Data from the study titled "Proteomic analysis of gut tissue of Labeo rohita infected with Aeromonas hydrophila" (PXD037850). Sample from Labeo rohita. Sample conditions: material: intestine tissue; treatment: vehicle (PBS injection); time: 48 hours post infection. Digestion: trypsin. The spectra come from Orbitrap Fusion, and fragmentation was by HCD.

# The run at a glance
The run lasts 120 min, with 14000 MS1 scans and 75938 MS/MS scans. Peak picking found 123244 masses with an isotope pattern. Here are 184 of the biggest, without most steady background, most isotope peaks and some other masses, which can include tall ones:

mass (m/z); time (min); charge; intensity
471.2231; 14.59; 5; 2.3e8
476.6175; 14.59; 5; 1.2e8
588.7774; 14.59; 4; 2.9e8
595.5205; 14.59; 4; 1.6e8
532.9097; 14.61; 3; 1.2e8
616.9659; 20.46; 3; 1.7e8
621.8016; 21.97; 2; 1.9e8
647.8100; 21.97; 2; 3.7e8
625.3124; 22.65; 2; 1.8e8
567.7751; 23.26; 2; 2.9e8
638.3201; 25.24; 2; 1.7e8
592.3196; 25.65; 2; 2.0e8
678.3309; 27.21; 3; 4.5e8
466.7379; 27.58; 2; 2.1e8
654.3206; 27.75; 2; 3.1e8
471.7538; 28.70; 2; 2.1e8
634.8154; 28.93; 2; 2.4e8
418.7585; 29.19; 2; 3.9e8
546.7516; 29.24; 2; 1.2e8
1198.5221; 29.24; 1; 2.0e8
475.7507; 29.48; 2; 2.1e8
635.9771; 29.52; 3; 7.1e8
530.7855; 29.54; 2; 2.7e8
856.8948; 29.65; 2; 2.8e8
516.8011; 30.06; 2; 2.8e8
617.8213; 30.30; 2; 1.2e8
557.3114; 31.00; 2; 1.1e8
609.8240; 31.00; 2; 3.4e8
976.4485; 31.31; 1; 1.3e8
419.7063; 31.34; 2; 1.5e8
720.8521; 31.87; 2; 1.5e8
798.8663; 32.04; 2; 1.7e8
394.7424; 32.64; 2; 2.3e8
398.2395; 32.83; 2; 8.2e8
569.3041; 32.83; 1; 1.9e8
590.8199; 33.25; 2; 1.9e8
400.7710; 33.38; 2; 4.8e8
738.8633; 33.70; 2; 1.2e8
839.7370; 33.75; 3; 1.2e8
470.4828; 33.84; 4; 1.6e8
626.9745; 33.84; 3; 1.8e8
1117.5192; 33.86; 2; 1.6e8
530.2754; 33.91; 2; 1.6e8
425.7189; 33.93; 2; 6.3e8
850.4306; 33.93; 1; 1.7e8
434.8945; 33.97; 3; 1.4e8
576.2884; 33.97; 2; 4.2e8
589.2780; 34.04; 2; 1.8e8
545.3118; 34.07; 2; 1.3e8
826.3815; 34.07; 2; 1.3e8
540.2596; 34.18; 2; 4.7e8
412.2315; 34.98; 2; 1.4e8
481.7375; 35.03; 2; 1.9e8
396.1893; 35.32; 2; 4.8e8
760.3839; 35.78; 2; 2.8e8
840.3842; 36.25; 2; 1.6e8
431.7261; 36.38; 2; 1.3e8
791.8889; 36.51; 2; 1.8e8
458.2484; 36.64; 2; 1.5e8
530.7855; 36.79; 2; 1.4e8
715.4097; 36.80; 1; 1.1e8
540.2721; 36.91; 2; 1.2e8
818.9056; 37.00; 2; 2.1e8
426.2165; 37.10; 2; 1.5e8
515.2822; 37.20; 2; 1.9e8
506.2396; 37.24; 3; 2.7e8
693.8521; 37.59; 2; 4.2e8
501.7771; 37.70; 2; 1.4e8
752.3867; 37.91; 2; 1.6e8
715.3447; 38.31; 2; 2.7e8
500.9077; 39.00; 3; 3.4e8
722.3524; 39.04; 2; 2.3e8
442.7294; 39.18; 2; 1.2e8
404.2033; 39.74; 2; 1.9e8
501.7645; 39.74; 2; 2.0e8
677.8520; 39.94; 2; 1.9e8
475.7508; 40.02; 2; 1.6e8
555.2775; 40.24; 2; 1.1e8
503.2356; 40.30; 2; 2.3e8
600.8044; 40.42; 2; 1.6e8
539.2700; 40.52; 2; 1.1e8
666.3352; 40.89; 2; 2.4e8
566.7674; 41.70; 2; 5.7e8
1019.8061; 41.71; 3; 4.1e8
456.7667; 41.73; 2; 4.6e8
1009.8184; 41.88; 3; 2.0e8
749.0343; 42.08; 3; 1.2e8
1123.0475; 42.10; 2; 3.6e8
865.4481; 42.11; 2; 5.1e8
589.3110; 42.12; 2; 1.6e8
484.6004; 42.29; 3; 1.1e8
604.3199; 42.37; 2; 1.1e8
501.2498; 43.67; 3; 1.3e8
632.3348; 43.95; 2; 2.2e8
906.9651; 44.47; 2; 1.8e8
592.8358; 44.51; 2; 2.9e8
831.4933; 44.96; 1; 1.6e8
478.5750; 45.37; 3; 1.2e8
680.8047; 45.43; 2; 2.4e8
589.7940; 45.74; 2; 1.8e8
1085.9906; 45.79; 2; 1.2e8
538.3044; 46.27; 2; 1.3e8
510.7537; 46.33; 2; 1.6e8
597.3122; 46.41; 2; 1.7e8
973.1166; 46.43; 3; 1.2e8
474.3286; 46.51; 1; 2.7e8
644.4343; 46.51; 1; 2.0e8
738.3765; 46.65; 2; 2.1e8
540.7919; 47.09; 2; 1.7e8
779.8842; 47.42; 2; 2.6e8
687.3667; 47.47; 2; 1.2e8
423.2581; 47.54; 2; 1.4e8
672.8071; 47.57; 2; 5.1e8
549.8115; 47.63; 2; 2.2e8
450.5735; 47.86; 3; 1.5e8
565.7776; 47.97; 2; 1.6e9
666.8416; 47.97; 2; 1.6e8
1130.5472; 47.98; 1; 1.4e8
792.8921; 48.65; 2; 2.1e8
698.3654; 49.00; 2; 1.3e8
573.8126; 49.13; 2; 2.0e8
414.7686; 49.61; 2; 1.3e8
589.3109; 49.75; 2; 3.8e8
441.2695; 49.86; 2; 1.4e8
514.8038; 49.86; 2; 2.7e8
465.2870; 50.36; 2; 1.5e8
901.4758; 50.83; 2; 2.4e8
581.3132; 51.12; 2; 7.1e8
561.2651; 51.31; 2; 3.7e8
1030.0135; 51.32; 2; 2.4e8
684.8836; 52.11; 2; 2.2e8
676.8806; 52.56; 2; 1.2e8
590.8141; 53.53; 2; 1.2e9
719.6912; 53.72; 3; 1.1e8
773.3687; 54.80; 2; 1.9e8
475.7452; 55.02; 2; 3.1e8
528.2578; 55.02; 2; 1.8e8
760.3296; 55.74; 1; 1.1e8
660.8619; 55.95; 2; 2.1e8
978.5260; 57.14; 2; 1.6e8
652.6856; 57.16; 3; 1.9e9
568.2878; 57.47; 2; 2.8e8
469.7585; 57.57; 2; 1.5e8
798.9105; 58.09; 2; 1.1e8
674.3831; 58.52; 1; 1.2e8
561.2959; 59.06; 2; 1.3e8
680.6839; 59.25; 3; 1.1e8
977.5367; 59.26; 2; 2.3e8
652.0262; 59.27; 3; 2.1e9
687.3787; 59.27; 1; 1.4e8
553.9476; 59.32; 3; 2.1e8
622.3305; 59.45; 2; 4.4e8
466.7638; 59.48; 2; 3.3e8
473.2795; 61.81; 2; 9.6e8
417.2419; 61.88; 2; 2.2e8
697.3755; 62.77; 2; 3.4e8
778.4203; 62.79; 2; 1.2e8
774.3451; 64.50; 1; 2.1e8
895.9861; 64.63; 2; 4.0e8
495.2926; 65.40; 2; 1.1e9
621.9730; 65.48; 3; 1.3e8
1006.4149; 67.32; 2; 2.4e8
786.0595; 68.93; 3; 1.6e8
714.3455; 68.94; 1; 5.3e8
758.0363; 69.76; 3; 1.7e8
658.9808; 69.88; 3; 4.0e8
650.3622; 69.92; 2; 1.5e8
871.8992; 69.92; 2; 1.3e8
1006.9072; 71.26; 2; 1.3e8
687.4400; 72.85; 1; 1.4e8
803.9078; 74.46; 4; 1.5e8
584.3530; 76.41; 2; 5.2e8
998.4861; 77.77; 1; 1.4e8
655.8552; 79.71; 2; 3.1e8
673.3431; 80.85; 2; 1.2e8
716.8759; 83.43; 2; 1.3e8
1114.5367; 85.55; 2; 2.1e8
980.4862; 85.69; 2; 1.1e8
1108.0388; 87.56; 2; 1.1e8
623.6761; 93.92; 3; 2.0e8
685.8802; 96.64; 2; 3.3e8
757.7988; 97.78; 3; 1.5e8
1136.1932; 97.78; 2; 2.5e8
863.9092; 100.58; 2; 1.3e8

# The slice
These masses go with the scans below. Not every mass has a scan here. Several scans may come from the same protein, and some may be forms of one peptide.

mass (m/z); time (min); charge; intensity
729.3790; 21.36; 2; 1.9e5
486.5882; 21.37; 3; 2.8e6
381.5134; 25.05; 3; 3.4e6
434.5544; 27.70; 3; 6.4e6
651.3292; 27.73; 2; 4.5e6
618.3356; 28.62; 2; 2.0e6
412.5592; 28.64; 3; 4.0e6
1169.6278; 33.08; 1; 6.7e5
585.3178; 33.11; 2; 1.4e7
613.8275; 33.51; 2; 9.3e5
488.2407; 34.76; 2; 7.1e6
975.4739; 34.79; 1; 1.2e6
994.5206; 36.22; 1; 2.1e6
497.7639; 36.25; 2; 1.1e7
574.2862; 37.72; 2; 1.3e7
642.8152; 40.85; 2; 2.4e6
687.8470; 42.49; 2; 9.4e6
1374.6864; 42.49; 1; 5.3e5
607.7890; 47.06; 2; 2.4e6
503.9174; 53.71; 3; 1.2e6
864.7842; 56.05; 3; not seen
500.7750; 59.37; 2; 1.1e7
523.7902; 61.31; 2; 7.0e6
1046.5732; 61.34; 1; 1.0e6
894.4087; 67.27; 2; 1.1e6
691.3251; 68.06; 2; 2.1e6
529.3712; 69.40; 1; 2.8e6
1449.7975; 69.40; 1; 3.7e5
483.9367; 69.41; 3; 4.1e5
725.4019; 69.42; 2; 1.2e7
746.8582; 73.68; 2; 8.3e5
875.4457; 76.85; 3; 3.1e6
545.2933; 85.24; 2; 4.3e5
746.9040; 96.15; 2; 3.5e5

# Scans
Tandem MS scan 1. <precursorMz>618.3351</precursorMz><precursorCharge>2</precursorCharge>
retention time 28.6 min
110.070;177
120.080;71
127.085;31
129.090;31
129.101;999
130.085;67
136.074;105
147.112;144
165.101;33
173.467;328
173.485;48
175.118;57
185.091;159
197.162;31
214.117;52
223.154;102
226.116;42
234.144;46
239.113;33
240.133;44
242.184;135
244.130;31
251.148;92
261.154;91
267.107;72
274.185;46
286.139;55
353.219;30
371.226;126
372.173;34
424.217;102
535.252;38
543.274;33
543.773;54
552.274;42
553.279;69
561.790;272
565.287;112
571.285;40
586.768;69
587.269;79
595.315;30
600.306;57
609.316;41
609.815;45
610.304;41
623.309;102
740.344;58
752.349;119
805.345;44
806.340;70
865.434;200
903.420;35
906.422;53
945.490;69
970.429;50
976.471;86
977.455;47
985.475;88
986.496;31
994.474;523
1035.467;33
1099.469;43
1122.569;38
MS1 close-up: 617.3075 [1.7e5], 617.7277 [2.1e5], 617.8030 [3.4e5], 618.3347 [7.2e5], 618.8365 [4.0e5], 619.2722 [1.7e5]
Possible peptides:
1. IKELEAQYNK 0.99
From: Lamin-B2 (ROHU_007021, A0A498MLY2)
Assigned peaks: 129.101 is y_1-H2O | 130.085 is y_1-NH3 | 136.074 is immonium Y | 147.112 is y_1 | 242.184 is b_2 | 244.130 is y_2-NH3 | 261.154 is y_2 | 353.219 is b_3-H2O | 371.226 is b_3 | 372.173 is int(ELE) | 424.217 is y_3 | 535.252 is y_4-NH3 | 552.274 is y_4 | 553.279 is y_9-NH3^2 | 561.790 is y_9^2 | 609.815 is prec-NH3^2 | 623.309 is y_5 | 752.349 is y_6 | 865.434 is y_7 | 976.471 is y_8-H2O | 977.455 is y_8-NH3 | 994.474 is y_8 | 1122.569 is y_9

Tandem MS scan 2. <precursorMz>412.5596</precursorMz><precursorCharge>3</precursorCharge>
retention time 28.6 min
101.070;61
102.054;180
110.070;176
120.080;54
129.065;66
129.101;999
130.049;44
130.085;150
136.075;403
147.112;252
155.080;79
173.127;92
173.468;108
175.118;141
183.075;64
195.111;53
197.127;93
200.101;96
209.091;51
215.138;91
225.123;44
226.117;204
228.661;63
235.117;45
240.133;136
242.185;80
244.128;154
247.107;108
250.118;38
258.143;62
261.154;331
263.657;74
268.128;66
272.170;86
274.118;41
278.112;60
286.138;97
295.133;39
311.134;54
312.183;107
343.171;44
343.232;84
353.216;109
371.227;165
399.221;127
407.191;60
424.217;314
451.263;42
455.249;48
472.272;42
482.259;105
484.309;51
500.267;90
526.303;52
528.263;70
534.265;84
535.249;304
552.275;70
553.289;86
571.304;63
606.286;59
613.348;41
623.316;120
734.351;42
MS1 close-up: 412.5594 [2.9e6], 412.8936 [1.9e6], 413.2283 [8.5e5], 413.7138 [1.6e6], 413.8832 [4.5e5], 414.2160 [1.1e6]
The same neutral mass as scan 1, at another charge and at about the same time. The peaks in common include that scan's b_2, b_3, y_1, y_2, y_3, y_4 and y_5.
Possible peptides:
1. IKELEAQYNK 0.99
From: Lamin-B2 (ROHU_007021, A0A498MLY2)
Assigned peaks: 101.070 is immonium Q | 102.054 is immonium E | 129.101 is y_1-H2O | 130.085 is y_1-NH3 | 136.075 is immonium Y | 147.112 is y_1 | 242.185 is b_2 | 244.128 is y_2-NH3 | 261.154 is y_2 | 268.128 is y_4-NH3^2 | 343.232 is a_3 | 353.216 is b_3-H2O | 371.227 is b_3 | 407.191 is y_3-NH3 | 424.217 is y_3 | 484.309 is b_4 | 500.267 is int(KELE) | 534.265 is y_4-H2O | 535.249 is y_4-NH3 | 552.275 is y_4 | 606.286 is y_5-NH3 | 613.348 is b_5 | 623.316 is y_5

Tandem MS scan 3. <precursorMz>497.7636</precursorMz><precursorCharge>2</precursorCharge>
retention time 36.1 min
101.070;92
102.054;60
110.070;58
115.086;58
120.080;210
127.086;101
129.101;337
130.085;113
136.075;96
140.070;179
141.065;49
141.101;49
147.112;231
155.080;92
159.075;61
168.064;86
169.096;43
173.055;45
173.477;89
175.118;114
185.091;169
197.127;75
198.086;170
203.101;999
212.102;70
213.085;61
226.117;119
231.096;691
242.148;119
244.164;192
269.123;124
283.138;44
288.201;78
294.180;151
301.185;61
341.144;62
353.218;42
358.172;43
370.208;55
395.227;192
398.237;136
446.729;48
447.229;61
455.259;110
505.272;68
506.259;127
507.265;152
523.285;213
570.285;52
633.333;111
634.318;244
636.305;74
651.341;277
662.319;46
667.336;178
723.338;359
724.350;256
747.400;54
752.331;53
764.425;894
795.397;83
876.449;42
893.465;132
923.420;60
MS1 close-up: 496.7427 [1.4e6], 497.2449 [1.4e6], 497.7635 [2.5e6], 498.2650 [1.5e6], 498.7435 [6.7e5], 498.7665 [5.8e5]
Possible peptides:
1. TELQQTFK 0.99
From: Lamin-B2 (ROHU_007021, A0A498MLY2)
Assigned peaks: 101.070 is immonium Q | 102.054 is immonium E | 120.080 is immonium F | 129.101 is y_1-H2O | 130.085 is y_1-NH3 | 147.112 is y_1 | 203.101 is a_2 | 213.085 is b_2-H2O | 231.096 is b_2 | 242.148 is int(LQ) | 294.180 is y_2 | 358.172 is int(QQT) | 370.208 is int(LQQ) | 395.227 is y_3 | 505.272 is y_4-H2O | 506.259 is y_4-NH3 | 523.285 is y_4 | 633.333 is y_5-H2O | 634.318 is y_5-NH3 | 651.341 is y_5 | 747.400 is y_6-NH3 | 764.425 is y_6 | 876.449 is y_7-NH3 | 893.465 is y_7

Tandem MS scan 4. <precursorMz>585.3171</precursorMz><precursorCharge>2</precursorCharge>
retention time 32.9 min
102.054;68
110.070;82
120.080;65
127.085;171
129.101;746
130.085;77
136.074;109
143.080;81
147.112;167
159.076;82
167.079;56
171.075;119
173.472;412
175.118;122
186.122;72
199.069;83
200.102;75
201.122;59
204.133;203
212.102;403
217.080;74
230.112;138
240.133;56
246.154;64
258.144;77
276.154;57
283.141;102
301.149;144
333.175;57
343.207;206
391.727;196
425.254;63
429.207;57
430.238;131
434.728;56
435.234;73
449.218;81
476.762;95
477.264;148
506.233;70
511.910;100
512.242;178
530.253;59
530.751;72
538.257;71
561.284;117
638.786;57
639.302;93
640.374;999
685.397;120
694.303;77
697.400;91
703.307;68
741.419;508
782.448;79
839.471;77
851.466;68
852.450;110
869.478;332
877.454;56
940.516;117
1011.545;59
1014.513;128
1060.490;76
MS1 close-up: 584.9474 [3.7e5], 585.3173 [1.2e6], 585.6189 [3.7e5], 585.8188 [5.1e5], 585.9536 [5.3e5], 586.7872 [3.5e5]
Possible peptides:
1. ASAAQTPLSPAR 0.99
From: Lamin-B2 (ROHU_007021, A0A498MLY2)
Assigned peaks: 143.080 is int(AA) | 159.076 is b_2 | 175.118 is y_1 | 200.102 is int(AQ) | 201.122 is int(LS) | 212.102 is b_3-H2O | 230.112 is b_3 | 246.154 is y_2 | 283.141 is b_4-H2O | 301.149 is b_4 | 343.207 is y_3 | 429.207 is b_5 | 430.238 is y_4 | 512.242 is b_6-H2O | 530.253 is b_6 | 640.374 is y_6 | 741.419 is y_7 | 851.466 is y_8-H2O | 852.450 is y_8-NH3 | 869.478 is y_8 | 940.516 is y_9 | 1011.545 is y_10

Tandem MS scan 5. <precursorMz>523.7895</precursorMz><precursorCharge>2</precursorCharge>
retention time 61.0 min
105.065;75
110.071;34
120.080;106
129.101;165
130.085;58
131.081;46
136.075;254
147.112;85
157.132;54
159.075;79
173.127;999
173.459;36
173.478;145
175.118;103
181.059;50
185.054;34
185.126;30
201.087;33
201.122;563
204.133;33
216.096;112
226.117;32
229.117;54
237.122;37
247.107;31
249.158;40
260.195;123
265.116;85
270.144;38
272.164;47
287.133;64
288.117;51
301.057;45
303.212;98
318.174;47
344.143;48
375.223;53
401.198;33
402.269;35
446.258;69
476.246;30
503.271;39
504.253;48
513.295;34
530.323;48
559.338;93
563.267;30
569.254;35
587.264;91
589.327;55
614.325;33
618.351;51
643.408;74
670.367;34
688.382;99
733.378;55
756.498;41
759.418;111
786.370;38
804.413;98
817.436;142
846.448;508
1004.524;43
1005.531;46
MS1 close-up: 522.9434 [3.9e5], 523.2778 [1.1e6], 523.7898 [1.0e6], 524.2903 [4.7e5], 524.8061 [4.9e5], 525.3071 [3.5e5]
Possible peptides:
1. SLSAELADLK 0.99
From: Lamin-B2 (ROHU_007021, A0A498MLY2)
Assigned peaks: 129.101 is y_1-H2O | 130.085 is y_1-NH3 | 131.081 is int(SA-CO) | 147.112 is y_1 | 157.132 is int(LA-CO) | 159.075 is int(SA) | 173.127 is a_2 | 185.126 is int(LA) | 201.087 is int(AE) | 201.122 is b_2 | 229.117 is int(DL) | 260.195 is y_2 | 270.144 is b_3-H2O | 288.117 is int(SAE) | 375.223 is y_3 | 401.198 is int(LSAE) | 446.258 is y_4 | 559.338 is y_5 | 670.367 is y_6-H2O | 688.382 is y_6 | 759.418 is y_7 | 846.448 is y_8
Apparently also in the isolation window: SQALYSLADSLDKR [z=3] - 175.118 is y_1 | 216.096 is b_2 | 287.133 is b_3 | 303.212 is y_2 | 618.351 is y_5 | 733.378 is y_6 | 804.413 is y_7 | 1004.524 is y_9

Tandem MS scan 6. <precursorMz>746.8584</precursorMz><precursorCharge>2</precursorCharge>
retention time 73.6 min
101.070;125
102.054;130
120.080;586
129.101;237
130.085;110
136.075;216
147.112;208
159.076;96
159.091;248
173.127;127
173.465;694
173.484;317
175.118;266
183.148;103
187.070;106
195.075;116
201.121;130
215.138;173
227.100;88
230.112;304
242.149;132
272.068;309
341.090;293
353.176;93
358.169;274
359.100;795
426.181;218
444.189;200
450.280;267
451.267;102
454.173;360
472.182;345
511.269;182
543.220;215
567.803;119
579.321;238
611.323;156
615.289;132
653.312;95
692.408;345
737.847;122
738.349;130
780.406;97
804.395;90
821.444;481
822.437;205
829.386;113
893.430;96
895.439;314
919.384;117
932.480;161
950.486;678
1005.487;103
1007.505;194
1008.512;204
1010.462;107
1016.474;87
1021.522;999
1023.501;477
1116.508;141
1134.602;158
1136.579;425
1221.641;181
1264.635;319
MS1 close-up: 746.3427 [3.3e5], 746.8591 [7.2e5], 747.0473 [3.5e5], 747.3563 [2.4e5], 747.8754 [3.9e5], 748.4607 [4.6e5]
Possible peptides:
1. C[+57.0215]Q[-17.0265]SLAEELEFRK 0.90
From: Lamin-B2 (ROHU_007021, A0A498MLY2)
Assigned peaks: 102.054 is immonium E | 120.080 is immonium F | 129.101 is y_1-H2O | 130.085 is y_1-NH3 | 147.112 is y_1 | 173.127 is int(SL-CO) | 201.121 is int(SL) | 272.068 is b_2 | 341.090 is b_3-H2O | 359.100 is b_3 | 444.189 is a_4 | 450.280 is y_3 | 454.173 is b_4-H2O | 472.182 is b_4 | 511.269 is y_8^2 | 543.220 is b_5 | 567.803 is y_9^2 | 579.321 is y_4 | 611.323 is y_10^2 | 692.408 is y_5 | 737.847 is prec-H2O^2 | 738.349 is prec-H2O^2+i | 821.444 is y_6 | 932.480 is y_7-H2O | 950.486 is y_7 | 1021.522 is y_8 | 1134.602 is y_9 | 1221.641 is y_10

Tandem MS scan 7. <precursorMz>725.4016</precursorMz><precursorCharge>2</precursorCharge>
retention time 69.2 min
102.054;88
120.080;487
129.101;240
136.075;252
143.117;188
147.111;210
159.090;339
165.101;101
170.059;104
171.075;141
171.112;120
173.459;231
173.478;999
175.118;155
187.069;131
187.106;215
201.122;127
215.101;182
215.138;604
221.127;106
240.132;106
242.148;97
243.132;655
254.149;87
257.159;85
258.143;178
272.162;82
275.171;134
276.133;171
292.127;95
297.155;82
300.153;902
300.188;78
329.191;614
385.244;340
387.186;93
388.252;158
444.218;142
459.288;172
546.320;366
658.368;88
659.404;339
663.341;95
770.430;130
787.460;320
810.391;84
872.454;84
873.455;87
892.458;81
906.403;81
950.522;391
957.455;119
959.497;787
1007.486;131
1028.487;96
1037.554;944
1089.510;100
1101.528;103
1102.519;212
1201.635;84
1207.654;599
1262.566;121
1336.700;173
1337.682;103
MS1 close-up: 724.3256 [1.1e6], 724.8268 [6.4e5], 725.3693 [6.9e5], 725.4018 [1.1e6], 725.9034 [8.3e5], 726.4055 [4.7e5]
Possible peptides:
1. IEGLSYQLSALQK 0.99
From: Lamin-B2 (ROHU_007021, A0A498MLY2)
Assigned peaks: 102.054 is immonium E | 129.101 is y_1-H2O | 136.075 is immonium Y | 143.117 is int(GL-CO) | 147.111 is y_1 | 171.112 is int(GL) | 187.069 is int(EG) | 201.122 is int(LS) | 215.138 is a_2 | 242.148 is int(QL) | 243.132 is b_2 | 257.159 is y_2-H2O | 258.143 is y_2-NH3 | 272.162 is a_3 | 275.171 is y_2 | 292.127 is int(YQ) | 300.153 is b_3 | 385.244 is int(LSAL) | 387.186 is int(EGLS) | 388.252 is y_3 | 459.288 is y_4 | 546.320 is y_5 | 659.404 is y_6 | 770.430 is y_7-NH3 | 787.460 is y_7 | 950.522 is y_8 | 1037.554 is y_9 | 1207.654 is y_11 | 1336.700 is y_12

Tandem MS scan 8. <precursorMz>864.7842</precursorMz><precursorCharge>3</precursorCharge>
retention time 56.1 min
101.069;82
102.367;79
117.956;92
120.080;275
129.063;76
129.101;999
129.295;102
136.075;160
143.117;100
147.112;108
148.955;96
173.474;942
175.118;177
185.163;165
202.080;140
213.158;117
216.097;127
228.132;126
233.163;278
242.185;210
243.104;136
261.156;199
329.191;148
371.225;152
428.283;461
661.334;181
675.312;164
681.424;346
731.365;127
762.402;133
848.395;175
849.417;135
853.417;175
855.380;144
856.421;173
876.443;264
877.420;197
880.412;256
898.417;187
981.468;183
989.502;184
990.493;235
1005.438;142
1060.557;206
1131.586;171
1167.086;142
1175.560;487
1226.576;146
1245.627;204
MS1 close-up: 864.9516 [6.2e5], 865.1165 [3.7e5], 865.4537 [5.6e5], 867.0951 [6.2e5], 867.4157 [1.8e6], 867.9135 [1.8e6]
Possible peptides:
1. IKELEAQYNKNEAALNTALSENK at M+1 0.85
From: Lamin-B2 (ROHU_007021, A0A498MLY2)
Assigned peaks: 101.069 is immonium Q | 129.101 is y_1-H2O | 136.075 is immonium Y | 147.112 is y_1 | 242.185 is b_2 | 261.156 is y_2 | 371.225 is b_3 | 661.334 is y_6 | 762.402 is y_7 | 876.443 is y_8 | 981.468 is y_18-NH3^2 | 989.502 is y_9 | 1060.557 is y_10 | 1131.586 is y_11 | 1167.086 is y_21-NH3^2 | 1175.560 is y_21^2

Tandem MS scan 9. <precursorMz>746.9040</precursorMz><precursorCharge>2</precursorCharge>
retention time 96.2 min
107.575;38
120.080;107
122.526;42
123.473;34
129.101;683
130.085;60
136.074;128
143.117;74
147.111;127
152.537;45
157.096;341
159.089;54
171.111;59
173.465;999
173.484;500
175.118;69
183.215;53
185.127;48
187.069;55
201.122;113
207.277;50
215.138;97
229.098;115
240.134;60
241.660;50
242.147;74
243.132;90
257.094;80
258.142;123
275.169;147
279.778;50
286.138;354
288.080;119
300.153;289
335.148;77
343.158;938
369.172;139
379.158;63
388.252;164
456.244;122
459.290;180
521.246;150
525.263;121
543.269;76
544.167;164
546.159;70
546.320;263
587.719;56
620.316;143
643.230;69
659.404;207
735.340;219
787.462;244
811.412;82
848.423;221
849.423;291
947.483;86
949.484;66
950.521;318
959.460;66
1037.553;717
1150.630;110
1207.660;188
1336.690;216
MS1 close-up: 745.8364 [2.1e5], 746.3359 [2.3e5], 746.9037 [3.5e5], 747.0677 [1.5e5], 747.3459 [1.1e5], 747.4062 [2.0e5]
Relative to scan 7, this peptide measures about 43.00 Da heavier. Shared peaks include scan 7's y_4, y_5, y_6, y_7, y_8, y_9, y_11 and y_12. Shifted by that mass: that scan's b_2 to 286.138, b_3 to 343.158.
Possible peptides:
1. [+43.0058]-IEGLSYQLSALQK 0.90
From: Lamin-B2 (ROHU_007021, A0A498MLY2)
Assigned peaks: 129.101 is a_1 | 130.085 is y_1-NH3 | 136.074 is immonium Y | 143.117 is int(GL-CO) | 147.111 is y_1 | 157.096 is b_1 | 171.111 is int(GL) | 185.127 is int(AL) | 187.069 is int(EG) | 201.122 is int(LS) | 242.147 is int(QL) | 258.142 is a_2 | 275.169 is y_2 | 286.138 is b_2 | 300.153 is int(EGL) | 343.158 is b_3 | 379.158 is int(SYQ) | 388.252 is y_3 | 456.244 is b_4 | 459.290 is y_4 | 525.263 is b_5-H2O | 543.269 is b_5 | 546.320 is y_5 | 659.404 is y_6 | 787.462 is y_7 | 947.483 is b_8 | 950.521 is y_8 | 1037.553 is y_9 | 1150.630 is y_10 | 1207.660 is y_11 | 1336.690 is y_12

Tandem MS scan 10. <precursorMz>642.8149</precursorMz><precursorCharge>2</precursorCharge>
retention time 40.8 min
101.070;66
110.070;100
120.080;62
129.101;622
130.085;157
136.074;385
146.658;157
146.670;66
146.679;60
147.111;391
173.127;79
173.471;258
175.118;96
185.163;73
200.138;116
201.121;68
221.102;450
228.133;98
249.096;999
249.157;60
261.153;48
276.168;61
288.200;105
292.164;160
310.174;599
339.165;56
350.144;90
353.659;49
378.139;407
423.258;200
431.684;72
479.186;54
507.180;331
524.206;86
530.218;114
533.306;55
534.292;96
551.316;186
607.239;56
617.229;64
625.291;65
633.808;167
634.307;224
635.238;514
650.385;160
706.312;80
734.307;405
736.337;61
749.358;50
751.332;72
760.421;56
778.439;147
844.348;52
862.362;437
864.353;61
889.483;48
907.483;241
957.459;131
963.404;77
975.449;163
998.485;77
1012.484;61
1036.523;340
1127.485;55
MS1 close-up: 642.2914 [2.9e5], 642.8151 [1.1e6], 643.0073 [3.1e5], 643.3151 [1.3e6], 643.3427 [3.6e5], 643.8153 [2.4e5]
Possible peptides:
1. [-17.0265]-QHEEQVQIYK 0.99
From: Lamin-B2 (ROHU_007021, A0A498MLY2)
Assigned peaks: 101.070 is immonium Q | 110.070 is immonium H | 129.101 is y_1-H2O | 130.085 is y_1-NH3 | 136.074 is immonium Y | 147.111 is y_1 | 200.138 is int(QV-CO) | 221.102 is a_2 | 228.133 is int(QV) | 249.096 is b_2 | 292.164 is y_2-H2O | 310.174 is y_2 | 350.144 is a_3 | 378.139 is b_3 | 423.258 is y_3 | 431.684 is b_7^2 | 479.186 is a_4 | 507.180 is b_4 | 524.206 is int(HEEQ) | 533.306 is y_4-H2O | 534.292 is y_4-NH3 | 551.316 is y_4 | 607.239 is a_5 | 617.229 is b_5-H2O | 633.808 is prec-H2O^2 | 634.307 is prec-H2O^2+i | 635.238 is b_5 | 650.385 is y_5 | 706.312 is a_6 | 734.307 is b_6 | 778.439 is y_6 | 844.348 is b_7-H2O | 862.362 is b_7 | 907.483 is y_7 | 975.449 is b_8 | 1036.523 is y_8

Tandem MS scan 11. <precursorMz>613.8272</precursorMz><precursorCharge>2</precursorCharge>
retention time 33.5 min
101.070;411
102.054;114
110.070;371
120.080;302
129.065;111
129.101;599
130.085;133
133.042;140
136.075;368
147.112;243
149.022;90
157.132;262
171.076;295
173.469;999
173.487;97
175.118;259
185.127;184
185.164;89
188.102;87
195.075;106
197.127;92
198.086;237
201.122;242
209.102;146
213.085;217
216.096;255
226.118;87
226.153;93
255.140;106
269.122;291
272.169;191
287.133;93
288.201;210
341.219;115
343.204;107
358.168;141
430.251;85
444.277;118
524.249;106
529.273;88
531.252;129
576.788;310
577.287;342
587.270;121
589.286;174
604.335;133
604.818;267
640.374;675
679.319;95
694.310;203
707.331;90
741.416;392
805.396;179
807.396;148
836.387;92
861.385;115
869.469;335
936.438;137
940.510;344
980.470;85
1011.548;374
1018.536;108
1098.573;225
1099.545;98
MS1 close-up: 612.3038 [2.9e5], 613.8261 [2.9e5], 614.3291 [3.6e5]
Compared with scan 4, this peptide measures about 57.02 Da heavier. The peaks in common include that scan's y_1, y_3, y_6, y_7, y_8, y_9 and y_10. Shifted by that mass: that scan's b_2 to 216.096, b_3 to 287.133, b_4 to 358.168, b_6 to 587.270.
Possible peptides:
1. [+57.0215]-ASAAQTPLSPAR 0.85
From: Lamin-B2 (ROHU_007021, A0A498MLY2)
Assigned peaks: 101.070 is a_1 | 129.065 is b_1 | 175.118 is y_1 | 188.102 is a_2 | 198.086 is b_2-H2O | 216.096 is b_2 | 269.122 is b_3-H2O | 287.133 is b_3 | 343.204 is y_3 | 358.168 is b_4 | 587.270 is b_6 | 604.818 is prec-H2O^2 | 640.374 is y_6 | 741.416 is y_7 | 869.469 is y_8 | 940.510 is y_9 | 1011.548 is y_10 | 1098.573 is y_11

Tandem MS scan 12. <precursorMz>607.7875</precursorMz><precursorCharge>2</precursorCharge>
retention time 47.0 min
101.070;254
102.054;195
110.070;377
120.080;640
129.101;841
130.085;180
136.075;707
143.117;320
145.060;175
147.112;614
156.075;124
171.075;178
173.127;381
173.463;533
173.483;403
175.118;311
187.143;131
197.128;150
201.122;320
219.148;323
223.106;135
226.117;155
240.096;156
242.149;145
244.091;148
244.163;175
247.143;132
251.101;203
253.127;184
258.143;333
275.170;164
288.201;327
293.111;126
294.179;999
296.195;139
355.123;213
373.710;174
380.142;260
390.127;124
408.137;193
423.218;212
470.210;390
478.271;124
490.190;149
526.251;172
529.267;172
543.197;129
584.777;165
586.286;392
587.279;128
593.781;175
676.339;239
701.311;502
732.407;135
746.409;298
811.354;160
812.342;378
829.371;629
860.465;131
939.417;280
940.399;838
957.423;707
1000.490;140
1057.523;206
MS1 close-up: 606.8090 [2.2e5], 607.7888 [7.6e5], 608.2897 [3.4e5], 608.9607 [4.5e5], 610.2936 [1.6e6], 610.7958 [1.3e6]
Possible peptides:
1. SGIQQDYEFK 0.99
From: Lamin-B2 (ROHU_007021, A0A498MLY2)
Assigned peaks: 101.070 is immonium Q | 102.054 is immonium E | 120.080 is immonium F | 129.101 is y_1-H2O | 130.085 is y_1-NH3 | 136.075 is immonium Y | 145.060 is b_2 | 147.112 is y_1 | 242.149 is int(IQ) | 244.091 is int(QD) | 258.143 is b_3 | 293.111 is int(YE) | 294.179 is y_2 | 390.127 is int(DYE-H2O) | 408.137 is int(DYE) | 423.218 is y_3 | 470.210 is y_7-H2O^2 | 586.286 is y_4 | 701.311 is y_5 | 811.354 is y_6-H2O | 812.342 is y_6-NH3 | 829.371 is y_6 | 939.417 is y_7-H2O | 940.399 is y_7-NH3 | 957.423 is y_7

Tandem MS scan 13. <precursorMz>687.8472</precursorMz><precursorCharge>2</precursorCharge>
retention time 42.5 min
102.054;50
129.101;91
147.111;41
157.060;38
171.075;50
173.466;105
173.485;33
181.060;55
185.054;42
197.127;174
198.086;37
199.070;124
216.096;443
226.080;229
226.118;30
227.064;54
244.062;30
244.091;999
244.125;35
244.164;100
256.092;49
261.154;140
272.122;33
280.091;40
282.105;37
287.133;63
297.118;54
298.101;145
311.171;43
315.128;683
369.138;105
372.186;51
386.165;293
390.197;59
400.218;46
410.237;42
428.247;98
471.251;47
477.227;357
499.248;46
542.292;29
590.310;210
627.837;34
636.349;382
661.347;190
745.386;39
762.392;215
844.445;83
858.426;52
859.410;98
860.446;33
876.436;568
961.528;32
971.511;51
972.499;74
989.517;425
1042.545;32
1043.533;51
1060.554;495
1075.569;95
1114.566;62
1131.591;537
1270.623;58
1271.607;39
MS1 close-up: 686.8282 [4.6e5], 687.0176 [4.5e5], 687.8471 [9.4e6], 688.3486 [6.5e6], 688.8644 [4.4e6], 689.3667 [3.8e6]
Possible peptides:
1. NEAALNTALSENK 0.99
From: Lamin-B2 (ROHU_007021, A0A498MLY2)
Assigned peaks: 102.054 is immonium E | 129.101 is y_1-H2O | 147.111 is y_1 | 216.096 is a_2 | 226.080 is b_2-H2O | 227.064 is b_2-NH3 | 244.091 is b_2 | 244.125 is y_2-NH3 | 261.154 is y_2 | 272.122 is int(EAA) | 287.133 is a_3 | 297.118 is b_3-H2O | 298.101 is b_3-NH3 | 315.128 is b_3 | 369.138 is b_4-NH3 | 372.186 is y_3-H2O | 386.165 is b_4 | 390.197 is y_3 | 400.218 is int(ALNT) | 471.251 is a_5 | 477.227 is y_4 | 499.248 is b_5 | 590.310 is y_5 | 661.347 is y_6 | 762.392 is y_7 | 858.426 is y_8-H2O | 859.410 is y_8-NH3 | 876.436 is y_8 | 971.511 is y_9-H2O | 972.499 is y_9-NH3 | 989.517 is y_9 | 1042.545 is y_10-H2O | 1043.533 is y_10-NH3 | 1060.554 is y_10 | 1114.566 is y_11-NH3 | 1131.591 is y_11

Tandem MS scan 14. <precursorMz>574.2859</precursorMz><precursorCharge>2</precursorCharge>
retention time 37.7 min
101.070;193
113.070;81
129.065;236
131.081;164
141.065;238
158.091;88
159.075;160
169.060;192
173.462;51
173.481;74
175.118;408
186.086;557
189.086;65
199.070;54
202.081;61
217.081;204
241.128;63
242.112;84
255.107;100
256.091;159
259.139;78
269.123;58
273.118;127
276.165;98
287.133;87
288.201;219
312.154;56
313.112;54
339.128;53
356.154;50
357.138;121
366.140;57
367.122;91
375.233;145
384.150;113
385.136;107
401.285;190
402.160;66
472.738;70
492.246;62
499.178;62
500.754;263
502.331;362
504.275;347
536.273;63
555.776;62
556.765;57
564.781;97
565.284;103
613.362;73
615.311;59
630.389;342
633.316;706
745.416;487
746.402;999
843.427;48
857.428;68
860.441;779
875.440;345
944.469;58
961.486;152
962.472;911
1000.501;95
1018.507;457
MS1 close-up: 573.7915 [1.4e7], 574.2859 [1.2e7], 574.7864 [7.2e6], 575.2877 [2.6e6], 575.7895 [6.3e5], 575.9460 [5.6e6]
Possible peptides:
1. ANSELEEVTR 0.99
From: Lamin-B2 (ROHU_007021, A0A498MLY2)
Assigned peaks: 158.091 is a_2 | 169.060 is b_2-NH3 | 175.118 is y_1 | 186.086 is b_2 | 189.086 is int(SE-CO) | 199.070 is int(SE-H2O) | 202.081 is int(NS) | 217.081 is int(SE) | 255.107 is b_3-H2O | 256.091 is b_3-NH3 | 259.139 is y_2-NH3 | 273.118 is b_3 | 276.165 is y_2 | 375.233 is y_3 | 384.150 is b_4-H2O | 385.136 is b_4-NH3 | 402.160 is b_4 | 472.738 is y_8-H2O^2 | 504.275 is y_4 | 615.311 is y_5-H2O | 633.316 is y_5 | 746.402 is y_6 | 857.428 is y_7-H2O | 875.440 is y_7 | 944.469 is y_8-H2O | 962.472 is y_8

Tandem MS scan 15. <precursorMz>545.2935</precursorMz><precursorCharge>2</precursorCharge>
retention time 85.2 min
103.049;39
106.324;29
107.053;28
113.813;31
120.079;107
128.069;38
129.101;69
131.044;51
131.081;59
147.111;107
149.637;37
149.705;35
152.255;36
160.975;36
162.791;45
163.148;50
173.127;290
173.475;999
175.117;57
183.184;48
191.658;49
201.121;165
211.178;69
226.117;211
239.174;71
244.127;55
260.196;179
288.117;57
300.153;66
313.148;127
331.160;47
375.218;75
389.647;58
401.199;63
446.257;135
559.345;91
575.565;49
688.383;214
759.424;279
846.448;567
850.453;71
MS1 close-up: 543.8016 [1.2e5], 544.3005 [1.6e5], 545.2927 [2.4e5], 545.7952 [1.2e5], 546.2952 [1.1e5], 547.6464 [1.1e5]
Relative to scan 5, this peptide measures about 43.01 Da heavier. The peaks in common include scan 5's y_1, y_2, y_3, y_4, y_5, y_6, y_7 and y_8. Moved by the same mass: scan 5's b_2 to 244.127.
Possible peptides:
1. [+43.0058]-SLSAELADLK 0.85
From: Lamin-B2 (ROHU_007021, A0A498MLY2)
Assigned peaks: 103.049 is a_1 | 129.101 is y_1-H2O | 131.044 is b_1 | 147.111 is y_1 | 173.127 is int(LS-CO) | 201.121 is int(LS) | 226.117 is b_2-H2O | 244.127 is b_2 | 260.196 is y_2 | 288.117 is int(SAE) | 300.153 is int(LAD) | 313.148 is b_3-H2O | 331.160 is b_3 | 375.218 is y_3 | 401.199 is int(LSAE) | 446.257 is y_4 | 559.345 is y_5 | 688.383 is y_6 | 759.424 is y_7 | 846.448 is y_8

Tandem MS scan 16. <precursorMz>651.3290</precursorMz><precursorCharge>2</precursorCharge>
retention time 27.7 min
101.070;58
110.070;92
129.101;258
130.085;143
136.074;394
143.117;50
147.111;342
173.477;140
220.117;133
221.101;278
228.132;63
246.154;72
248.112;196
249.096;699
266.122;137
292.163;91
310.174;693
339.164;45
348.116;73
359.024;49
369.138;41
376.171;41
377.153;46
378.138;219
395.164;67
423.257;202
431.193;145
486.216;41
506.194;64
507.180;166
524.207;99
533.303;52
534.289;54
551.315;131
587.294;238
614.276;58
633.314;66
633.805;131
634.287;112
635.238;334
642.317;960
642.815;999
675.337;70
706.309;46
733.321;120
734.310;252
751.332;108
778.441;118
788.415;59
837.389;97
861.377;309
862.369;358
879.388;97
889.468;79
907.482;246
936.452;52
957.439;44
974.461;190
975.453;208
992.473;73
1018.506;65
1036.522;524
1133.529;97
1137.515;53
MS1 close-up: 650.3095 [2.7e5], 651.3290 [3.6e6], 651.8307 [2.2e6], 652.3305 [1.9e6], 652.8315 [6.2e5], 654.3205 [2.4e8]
Against scan 10, the neutral mass is about 17.03 Da heavier. Shared peaks include scan 10's y_1, y_2, y_3, y_4, y_6, y_7 and y_8. Moved by the same mass: that scan's b_2 to 266.122, b_3 to 395.164, b_4 to 524.207, b_6 to 751.332, b_7 to 879.388.
Possible peptides:
1. QHEEQVQIYK 0.99
From: Lamin-B2 (ROHU_007021, A0A498MLY2)
Assigned peaks: 101.070 is a_1 | 110.070 is immonium H | 129.101 is y_1-H2O | 130.085 is y_1-NH3 | 136.074 is immonium Y | 147.111 is y_1 | 228.132 is int(QV) | 248.112 is b_2-H2O | 249.096 is b_2-NH3 | 266.122 is b_2 | 292.163 is y_2-H2O | 310.174 is y_2 | 376.171 is b_6^2 | 377.153 is b_3-H2O | 378.138 is b_3-NH3 | 395.164 is b_3 | 423.257 is y_3 | 431.193 is b_7-H2O^2 | 486.216 is int(EEQV) | 506.194 is b_4-H2O | 507.180 is b_4-NH3 | 524.207 is b_4 | 533.303 is y_4-H2O | 534.289 is y_4-NH3 | 551.315 is y_4 | 587.294 is y_9^2 | 635.238 is b_5-NH3 | 642.317 is prec-H2O^2 | 642.815 is prec-NH3^2 | 733.321 is b_6-H2O | 734.310 is b_6-NH3 | 751.332 is b_6 | 778.441 is y_6 | 861.377 is b_7-H2O | 862.369 is b_7-NH3 | 879.388 is b_7 | 889.468 is y_7-H2O | 907.482 is y_7 | 974.461 is b_8-H2O | 975.453 is b_8-NH3 | 992.473 is b_8 | 1018.506 is y_8-H2O | 1036.522 is y_8 | 1137.515 is b_9-H2O

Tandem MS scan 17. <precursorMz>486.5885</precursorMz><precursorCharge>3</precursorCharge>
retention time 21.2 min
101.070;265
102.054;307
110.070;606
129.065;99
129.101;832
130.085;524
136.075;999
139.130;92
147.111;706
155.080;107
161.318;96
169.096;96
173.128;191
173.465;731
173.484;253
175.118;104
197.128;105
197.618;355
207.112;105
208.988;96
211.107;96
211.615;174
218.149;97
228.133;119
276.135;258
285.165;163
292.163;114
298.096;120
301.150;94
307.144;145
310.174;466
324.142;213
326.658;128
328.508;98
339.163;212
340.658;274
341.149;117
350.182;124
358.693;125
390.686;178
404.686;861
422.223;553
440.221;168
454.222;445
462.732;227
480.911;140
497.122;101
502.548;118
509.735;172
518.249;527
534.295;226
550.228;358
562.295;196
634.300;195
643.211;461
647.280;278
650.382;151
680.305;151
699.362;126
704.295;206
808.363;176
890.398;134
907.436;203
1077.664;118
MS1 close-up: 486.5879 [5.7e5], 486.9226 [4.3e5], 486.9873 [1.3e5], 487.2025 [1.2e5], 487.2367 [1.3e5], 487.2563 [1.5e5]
Compared with scan 16, this peptide measures about 156.10 Da heavier. Shared peaks include scan 16's y_1 and y_2. Shifted by that mass, divided by the ion's charge: that scan's b_2 to 422.223 (b_3 here), b_4 to 680.305 (b_5 here), b_6 to 907.436 (b_7 here), b_6^2 to 454.222 (b_7^2 here).
Possible peptides:
1. RQHEEQVQIYK 0.99
From: Lamin-B2 (ROHU_007021, A0A498MLY2)
Assigned peaks: 101.070 is immonium Q | 102.054 is immonium E | 110.070 is immonium H | 129.101 is y_1-H2O | 130.085 is y_1-NH3 | 136.075 is immonium Y | 147.111 is y_1 | 211.615 is b_3^2 | 228.133 is int(QV) | 276.135 is b_4^2 | 285.165 is b_2 | 292.163 is y_2-H2O | 310.174 is y_2 | 340.658 is b_5^2 | 404.686 is b_6^2 | 422.223 is b_3 | 454.222 is b_7^2 | 480.911 is prec-NH3^3 | 509.735 is b_8-NH3^2 | 518.249 is b_8^2 | 534.295 is y_4-NH3 | 650.382 is y_5 | 680.305 is b_5 | 808.363 is b_6 | 890.398 is b_7-NH3 | 907.436 is b_7

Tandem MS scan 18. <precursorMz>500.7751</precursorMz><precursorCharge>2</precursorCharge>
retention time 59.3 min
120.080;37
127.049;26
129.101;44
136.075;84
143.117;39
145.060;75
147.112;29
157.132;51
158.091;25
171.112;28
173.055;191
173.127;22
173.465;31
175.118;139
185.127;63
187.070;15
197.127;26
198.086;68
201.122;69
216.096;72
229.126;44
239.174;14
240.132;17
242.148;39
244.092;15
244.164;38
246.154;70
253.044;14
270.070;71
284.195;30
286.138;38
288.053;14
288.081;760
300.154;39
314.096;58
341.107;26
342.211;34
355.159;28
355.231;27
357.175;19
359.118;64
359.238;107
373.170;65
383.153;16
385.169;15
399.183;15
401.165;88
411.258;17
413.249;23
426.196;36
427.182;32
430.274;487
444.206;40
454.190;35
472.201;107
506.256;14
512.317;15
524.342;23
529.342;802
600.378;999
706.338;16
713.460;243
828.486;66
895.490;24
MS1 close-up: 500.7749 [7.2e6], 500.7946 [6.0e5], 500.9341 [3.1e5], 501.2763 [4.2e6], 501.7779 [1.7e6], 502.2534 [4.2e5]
Possible peptides:
1. DGDLAVALAR 0.99
From: Lamin-B2 (ROHU_007021, A0A498MLY2)
Assigned peaks: 143.117 is int(AV-CO) | 145.060 is a_2 | 157.132 is int(LA-CO) | 158.091 is y_1-NH3 | 171.112 is int(AV) | 173.055 is b_2 | 175.118 is y_1 | 185.127 is int(LA) | 229.126 is y_2-NH3 | 242.148 is int(AVA) | 246.154 is y_2 | 270.070 is b_3-H2O | 284.195 is int(LAV) | 286.138 is int(GDL) | 288.081 is b_3 | 300.154 is int(DLA) | 342.211 is y_3-NH3 | 355.231 is int(LAVA) | 357.175 is int(GDLA) | 359.238 is y_3 | 373.170 is a_4 | 383.153 is b_4-H2O | 401.165 is b_4 | 413.249 is y_4-NH3 | 430.274 is y_4 | 444.206 is a_5 | 454.190 is b_5-H2O | 472.201 is b_5 | 512.317 is y_5-NH3 | 529.342 is y_5 | 600.378 is y_6 | 713.460 is y_7 | 828.486 is y_8

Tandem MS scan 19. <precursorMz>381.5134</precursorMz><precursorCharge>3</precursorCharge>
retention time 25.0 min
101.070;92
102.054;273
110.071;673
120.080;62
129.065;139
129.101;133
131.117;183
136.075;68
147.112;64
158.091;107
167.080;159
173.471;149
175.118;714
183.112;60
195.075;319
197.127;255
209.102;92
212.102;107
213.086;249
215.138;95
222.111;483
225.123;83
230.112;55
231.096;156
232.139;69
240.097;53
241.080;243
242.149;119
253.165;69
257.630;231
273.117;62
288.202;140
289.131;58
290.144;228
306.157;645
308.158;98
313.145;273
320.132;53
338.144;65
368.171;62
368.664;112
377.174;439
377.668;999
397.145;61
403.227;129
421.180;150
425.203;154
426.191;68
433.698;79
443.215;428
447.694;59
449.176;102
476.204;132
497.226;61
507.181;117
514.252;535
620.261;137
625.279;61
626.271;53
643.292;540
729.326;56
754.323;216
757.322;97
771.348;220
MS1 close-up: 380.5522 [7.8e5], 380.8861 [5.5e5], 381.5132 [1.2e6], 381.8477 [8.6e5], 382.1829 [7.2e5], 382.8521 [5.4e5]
Possible peptides:
1. EELQEAHMR 0.99
From: Lamin-B2 (ROHU_007021, A0A498MLY2)
Assigned peaks: 101.070 is immonium Q | 102.054 is a_1 | 110.071 is immonium H | 158.091 is y_1-NH3 | 175.118 is y_1 | 209.102 is int(AH) | 222.111 is y_3^2 | 231.096 is a_2 | 241.080 is b_2-H2O | 242.149 is int(LQ) | 257.630 is y_4^2 | 289.131 is y_2-NH3 | 306.157 is y_2 | 313.145 is y_5-H2O^2 | 320.132 is int(EAH-H2O) | 338.144 is int(EAH) | 377.174 is y_6-H2O^2 | 377.668 is y_6-NH3^2 | 425.203 is y_3-H2O | 426.191 is y_3-NH3 | 443.215 is y_3 | 497.226 is y_4-NH3 | 514.252 is y_4 | 625.279 is y_5-H2O | 626.271 is y_5-NH3 | 643.292 is y_5 | 754.323 is y_6-NH3 | 771.348 is y_6

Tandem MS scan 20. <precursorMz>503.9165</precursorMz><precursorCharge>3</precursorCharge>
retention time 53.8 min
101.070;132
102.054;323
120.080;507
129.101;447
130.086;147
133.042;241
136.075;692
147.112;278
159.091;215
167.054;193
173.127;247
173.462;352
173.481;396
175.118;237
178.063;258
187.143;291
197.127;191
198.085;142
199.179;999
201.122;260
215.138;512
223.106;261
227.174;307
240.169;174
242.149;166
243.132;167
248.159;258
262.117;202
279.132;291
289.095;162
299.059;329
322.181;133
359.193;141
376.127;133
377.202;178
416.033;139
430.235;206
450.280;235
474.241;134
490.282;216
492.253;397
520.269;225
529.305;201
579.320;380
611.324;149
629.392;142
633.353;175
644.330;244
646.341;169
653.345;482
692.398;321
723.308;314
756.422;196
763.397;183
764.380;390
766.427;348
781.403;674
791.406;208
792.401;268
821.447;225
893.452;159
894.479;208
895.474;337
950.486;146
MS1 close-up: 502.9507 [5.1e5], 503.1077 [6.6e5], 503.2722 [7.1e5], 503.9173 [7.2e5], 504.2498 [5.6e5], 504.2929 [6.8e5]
Compared with scan 6, this peptide measures about 17.03 Da heavier. Shared peaks include that scan's y_1, y_3, y_4, y_5, y_6, y_7 and y_10^2. Moved by the same mass: scan 6's b_2 to 289.095, b_3 to 376.127.
Possible peptides:
1. C[+57.0215]QSLAEELEFRK 0.99
From: Lamin-B2 (ROHU_007021, A0A498MLY2)
Assigned peaks: 101.070 is immonium Q | 102.054 is immonium E | 120.080 is immonium F | 129.101 is y_1-H2O | 130.086 is y_1-NH3 | 133.042 is a_1 | 147.112 is y_1 | 289.095 is b_2 | 376.127 is b_3 | 450.280 is y_3 | 579.320 is y_4 | 611.324 is y_10^2 | 692.398 is y_5 | 821.447 is y_6 | 950.486 is y_7
Apparently also in the isolation window: LLQYLETK [z=2] - 227.174 is b_2 | 248.159 is y_2 | 377.202 is y_3 | 490.282 is y_4 | 653.345 is y_5 | 781.403 is y_6

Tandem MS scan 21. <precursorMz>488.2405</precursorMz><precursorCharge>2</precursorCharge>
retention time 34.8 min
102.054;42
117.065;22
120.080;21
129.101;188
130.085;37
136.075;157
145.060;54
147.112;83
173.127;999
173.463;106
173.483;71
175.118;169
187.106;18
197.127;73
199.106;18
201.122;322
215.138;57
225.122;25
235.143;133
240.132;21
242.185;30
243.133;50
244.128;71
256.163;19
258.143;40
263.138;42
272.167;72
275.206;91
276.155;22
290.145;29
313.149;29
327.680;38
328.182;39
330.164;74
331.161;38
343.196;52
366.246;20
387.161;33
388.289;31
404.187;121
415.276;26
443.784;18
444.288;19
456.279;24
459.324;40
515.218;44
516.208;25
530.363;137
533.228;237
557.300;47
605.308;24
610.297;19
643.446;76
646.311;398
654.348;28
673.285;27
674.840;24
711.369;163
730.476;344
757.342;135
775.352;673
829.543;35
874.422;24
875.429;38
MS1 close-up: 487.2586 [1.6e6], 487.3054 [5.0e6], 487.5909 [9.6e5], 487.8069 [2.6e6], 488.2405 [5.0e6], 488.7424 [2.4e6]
Possible peptides:
1. SLELENDR 0.99
From: Lamin-B2 (ROHU_007021, A0A498MLY2)
Assigned peaks: 102.054 is immonium E | 173.127 is a_2 | 175.118 is y_1 | 201.122 is b_2 | 215.138 is int(LE-CO) | 225.122 is int(LE-H2O) | 243.133 is int(LE) | 290.145 is y_2 | 330.164 is b_3 | 387.161 is y_3-NH3 | 404.187 is y_3 | 515.218 is y_4-H2O | 533.228 is y_4 | 646.311 is y_5 | 757.342 is y_6-H2O | 775.352 is y_6
Apparently also in the isolation window: SGVSLAALKK [z=2] - 145.060 is b_2 | 147.112 is y_1 | 244.128 is b_3 | 275.206 is y_2 | 331.161 is b_4 | 388.289 is y_3 | 459.324 is y_4 | 530.363 is y_5 | 643.446 is y_6 | 730.476 is y_7 | 829.543 is y_8

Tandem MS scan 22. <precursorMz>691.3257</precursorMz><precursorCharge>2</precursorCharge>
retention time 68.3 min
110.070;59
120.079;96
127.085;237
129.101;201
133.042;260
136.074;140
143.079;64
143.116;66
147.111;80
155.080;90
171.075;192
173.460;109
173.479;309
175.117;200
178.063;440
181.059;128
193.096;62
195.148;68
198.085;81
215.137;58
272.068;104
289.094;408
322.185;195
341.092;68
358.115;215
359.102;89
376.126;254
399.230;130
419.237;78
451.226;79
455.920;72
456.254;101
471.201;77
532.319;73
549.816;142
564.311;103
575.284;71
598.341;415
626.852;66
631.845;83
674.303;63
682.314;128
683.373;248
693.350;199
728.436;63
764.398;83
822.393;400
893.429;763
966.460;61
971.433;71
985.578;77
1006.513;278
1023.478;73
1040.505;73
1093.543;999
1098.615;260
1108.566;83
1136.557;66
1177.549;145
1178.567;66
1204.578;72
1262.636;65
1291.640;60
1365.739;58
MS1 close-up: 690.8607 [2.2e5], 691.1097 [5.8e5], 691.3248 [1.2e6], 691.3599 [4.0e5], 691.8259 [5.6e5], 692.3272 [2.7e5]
Against scan 20, the neutral mass is about 128.09 Da lighter. Recurring here: that scan's b_2 and b_3. Shifted by that mass: that scan's y_3 to 322.185 (y_2 here), y_4 to 451.226 (y_3 here), y_5 to 564.311 (y_4 here), y_6 to 693.350 (y_5 here), y_7 to 822.393 (y_6 here).
Possible peptides:
1. C[+57.0215]QSLAEELEFR 0.99
From: Lamin-B2 (ROHU_007021, A0A498MLY2)
Assigned peaks: 120.079 is immonium F | 133.042 is a_1 | 175.117 is y_1 | 272.068 is b_2-NH3 | 289.094 is b_2 | 322.185 is y_2 | 358.115 is b_3-H2O | 359.102 is b_3-NH3 | 376.126 is b_3 | 451.226 is y_3 | 471.201 is b_4-H2O | 564.311 is y_4 | 682.314 is prec-H2O^2 | 693.350 is y_5 | 822.393 is y_6 | 893.429 is y_7 | 1006.513 is y_8 | 1093.543 is y_9 | 1204.578 is y_10-NH3

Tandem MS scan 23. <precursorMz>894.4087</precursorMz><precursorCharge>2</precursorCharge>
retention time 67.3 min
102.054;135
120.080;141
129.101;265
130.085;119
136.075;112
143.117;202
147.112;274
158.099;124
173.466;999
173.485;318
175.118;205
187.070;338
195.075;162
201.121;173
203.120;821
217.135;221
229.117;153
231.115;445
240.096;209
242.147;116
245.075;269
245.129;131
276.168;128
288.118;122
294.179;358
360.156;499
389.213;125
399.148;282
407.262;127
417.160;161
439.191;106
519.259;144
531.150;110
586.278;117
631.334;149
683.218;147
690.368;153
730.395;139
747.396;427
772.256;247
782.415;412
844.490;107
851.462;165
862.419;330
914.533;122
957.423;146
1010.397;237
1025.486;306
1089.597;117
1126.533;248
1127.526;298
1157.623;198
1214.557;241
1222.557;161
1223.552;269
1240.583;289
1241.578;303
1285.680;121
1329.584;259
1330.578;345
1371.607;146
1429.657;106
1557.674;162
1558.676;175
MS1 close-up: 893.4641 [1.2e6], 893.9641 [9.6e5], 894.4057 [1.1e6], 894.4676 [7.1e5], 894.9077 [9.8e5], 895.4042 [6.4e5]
Compared with scan 12, this peptide measures about 573.24 Da heavier. Recurring here: that scan's y_1, y_2, y_4 and y_7.
Possible peptides:
1. MVEVDSGIQQDYEFK 0.99
From: Lamin-B2 (ROHU_007021, A0A498MLY2)
Assigned peaks: 102.054 is immonium E | 120.080 is immonium F | 129.101 is y_1-H2O | 130.085 is y_1-NH3 | 136.075 is immonium Y | 147.112 is y_1 | 203.120 is a_2 | 231.115 is b_2 | 276.168 is y_2-H2O | 294.179 is y_2 | 360.156 is b_3 | 586.278 is y_4 | 957.423 is y_7 | 1127.526 is y_9 | 1214.557 is y_10 | 1329.584 is y_11 | 1330.578 is y_11+i

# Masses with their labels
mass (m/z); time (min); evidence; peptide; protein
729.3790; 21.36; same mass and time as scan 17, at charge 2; RQHEEQVQIYK; Lamin-B2 (A0A498MLY2)
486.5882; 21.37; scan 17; RQHEEQVQIYK; Lamin-B2 (A0A498MLY2)
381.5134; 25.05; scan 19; EELQEAHMR; Lamin-B2 (A0A498MLY2)
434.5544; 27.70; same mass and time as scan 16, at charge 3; QHEEQVQIYK; Lamin-B2 (A0A498MLY2)
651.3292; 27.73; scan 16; QHEEQVQIYK; Lamin-B2 (A0A498MLY2)
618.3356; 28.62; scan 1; IKELEAQYNK; Lamin-B2 (A0A498MLY2)
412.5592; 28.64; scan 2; IKELEAQYNK; Lamin-B2 (A0A498MLY2)
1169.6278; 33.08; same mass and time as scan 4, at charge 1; ASAAQTPLSPAR; Lamin-B2 (A0A498MLY2)
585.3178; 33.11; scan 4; ASAAQTPLSPAR; Lamin-B2 (A0A498MLY2)
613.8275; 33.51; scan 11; [+57.0215]-ASAAQTPLSPAR; Lamin-B2 (A0A498MLY2)
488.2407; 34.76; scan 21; SLELENDR; Lamin-B2 (A0A498MLY2)
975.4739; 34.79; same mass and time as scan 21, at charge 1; SLELENDR; Lamin-B2 (A0A498MLY2)
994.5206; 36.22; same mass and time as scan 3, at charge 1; TELQQTFK; Lamin-B2 (A0A498MLY2)
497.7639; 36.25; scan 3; TELQQTFK; Lamin-B2 (A0A498MLY2)
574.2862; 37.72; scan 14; ANSELEEVTR; Lamin-B2 (A0A498MLY2)
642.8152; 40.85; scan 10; [-17.0265]-QHEEQVQIYK; Lamin-B2 (A0A498MLY2)
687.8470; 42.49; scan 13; NEAALNTALSENK; Lamin-B2 (A0A498MLY2)
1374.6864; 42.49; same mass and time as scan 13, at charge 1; NEAALNTALSENK; Lamin-B2 (A0A498MLY2)
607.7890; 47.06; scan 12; SGIQQDYEFK; Lamin-B2 (A0A498MLY2)
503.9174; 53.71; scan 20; C[+57.0215]QSLAEELEFRK; Lamin-B2 (A0A498MLY2)
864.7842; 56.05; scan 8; IKELEAQYNKNEAALNTALSENK at M+1; Lamin-B2 (A0A498MLY2)
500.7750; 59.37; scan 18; DGDLAVALAR; Lamin-B2 (A0A498MLY2)
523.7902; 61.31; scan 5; SLSAELADLK; Lamin-B2 (A0A498MLY2)
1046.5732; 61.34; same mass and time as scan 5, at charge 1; SLSAELADLK; Lamin-B2 (A0A498MLY2)
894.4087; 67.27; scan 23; MVEVDSGIQQDYEFK; Lamin-B2 (A0A498MLY2)
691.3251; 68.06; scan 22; C[+57.0215]QSLAEELEFR; Lamin-B2 (A0A498MLY2)
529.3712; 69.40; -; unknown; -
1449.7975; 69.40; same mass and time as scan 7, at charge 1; IEGLSYQLSALQK; Lamin-B2 (A0A498MLY2)
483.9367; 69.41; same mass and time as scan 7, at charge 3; IEGLSYQLSALQK; Lamin-B2 (A0A498MLY2)
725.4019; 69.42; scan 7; IEGLSYQLSALQK; Lamin-B2 (A0A498MLY2)
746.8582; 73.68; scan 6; C[+57.0215]Q[-17.0265]SLAEELEFRK; Lamin-B2 (A0A498MLY2)
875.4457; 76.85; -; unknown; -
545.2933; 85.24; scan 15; [+43.0058]-SLSAELADLK; Lamin-B2 (A0A498MLY2)
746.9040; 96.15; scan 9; [+43.0058]-IEGLSYQLSALQK; Lamin-B2 (A0A498MLY2)

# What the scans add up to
- Scans 1, 2, 3, 4, 5, 6, 7, 8, 9, 10, 11, 12, 13, 14, 15, 16, 17, 18, 19, 20, 21, 22 and 23: 17 peptides of Lamin-B2 (ROHU_007021, A0A498MLY2). These scans cover residues 13-24, 50-57, 108-117, 123-165, 196-207, 225-239, 249-267 and 289-310 of its 586 residues.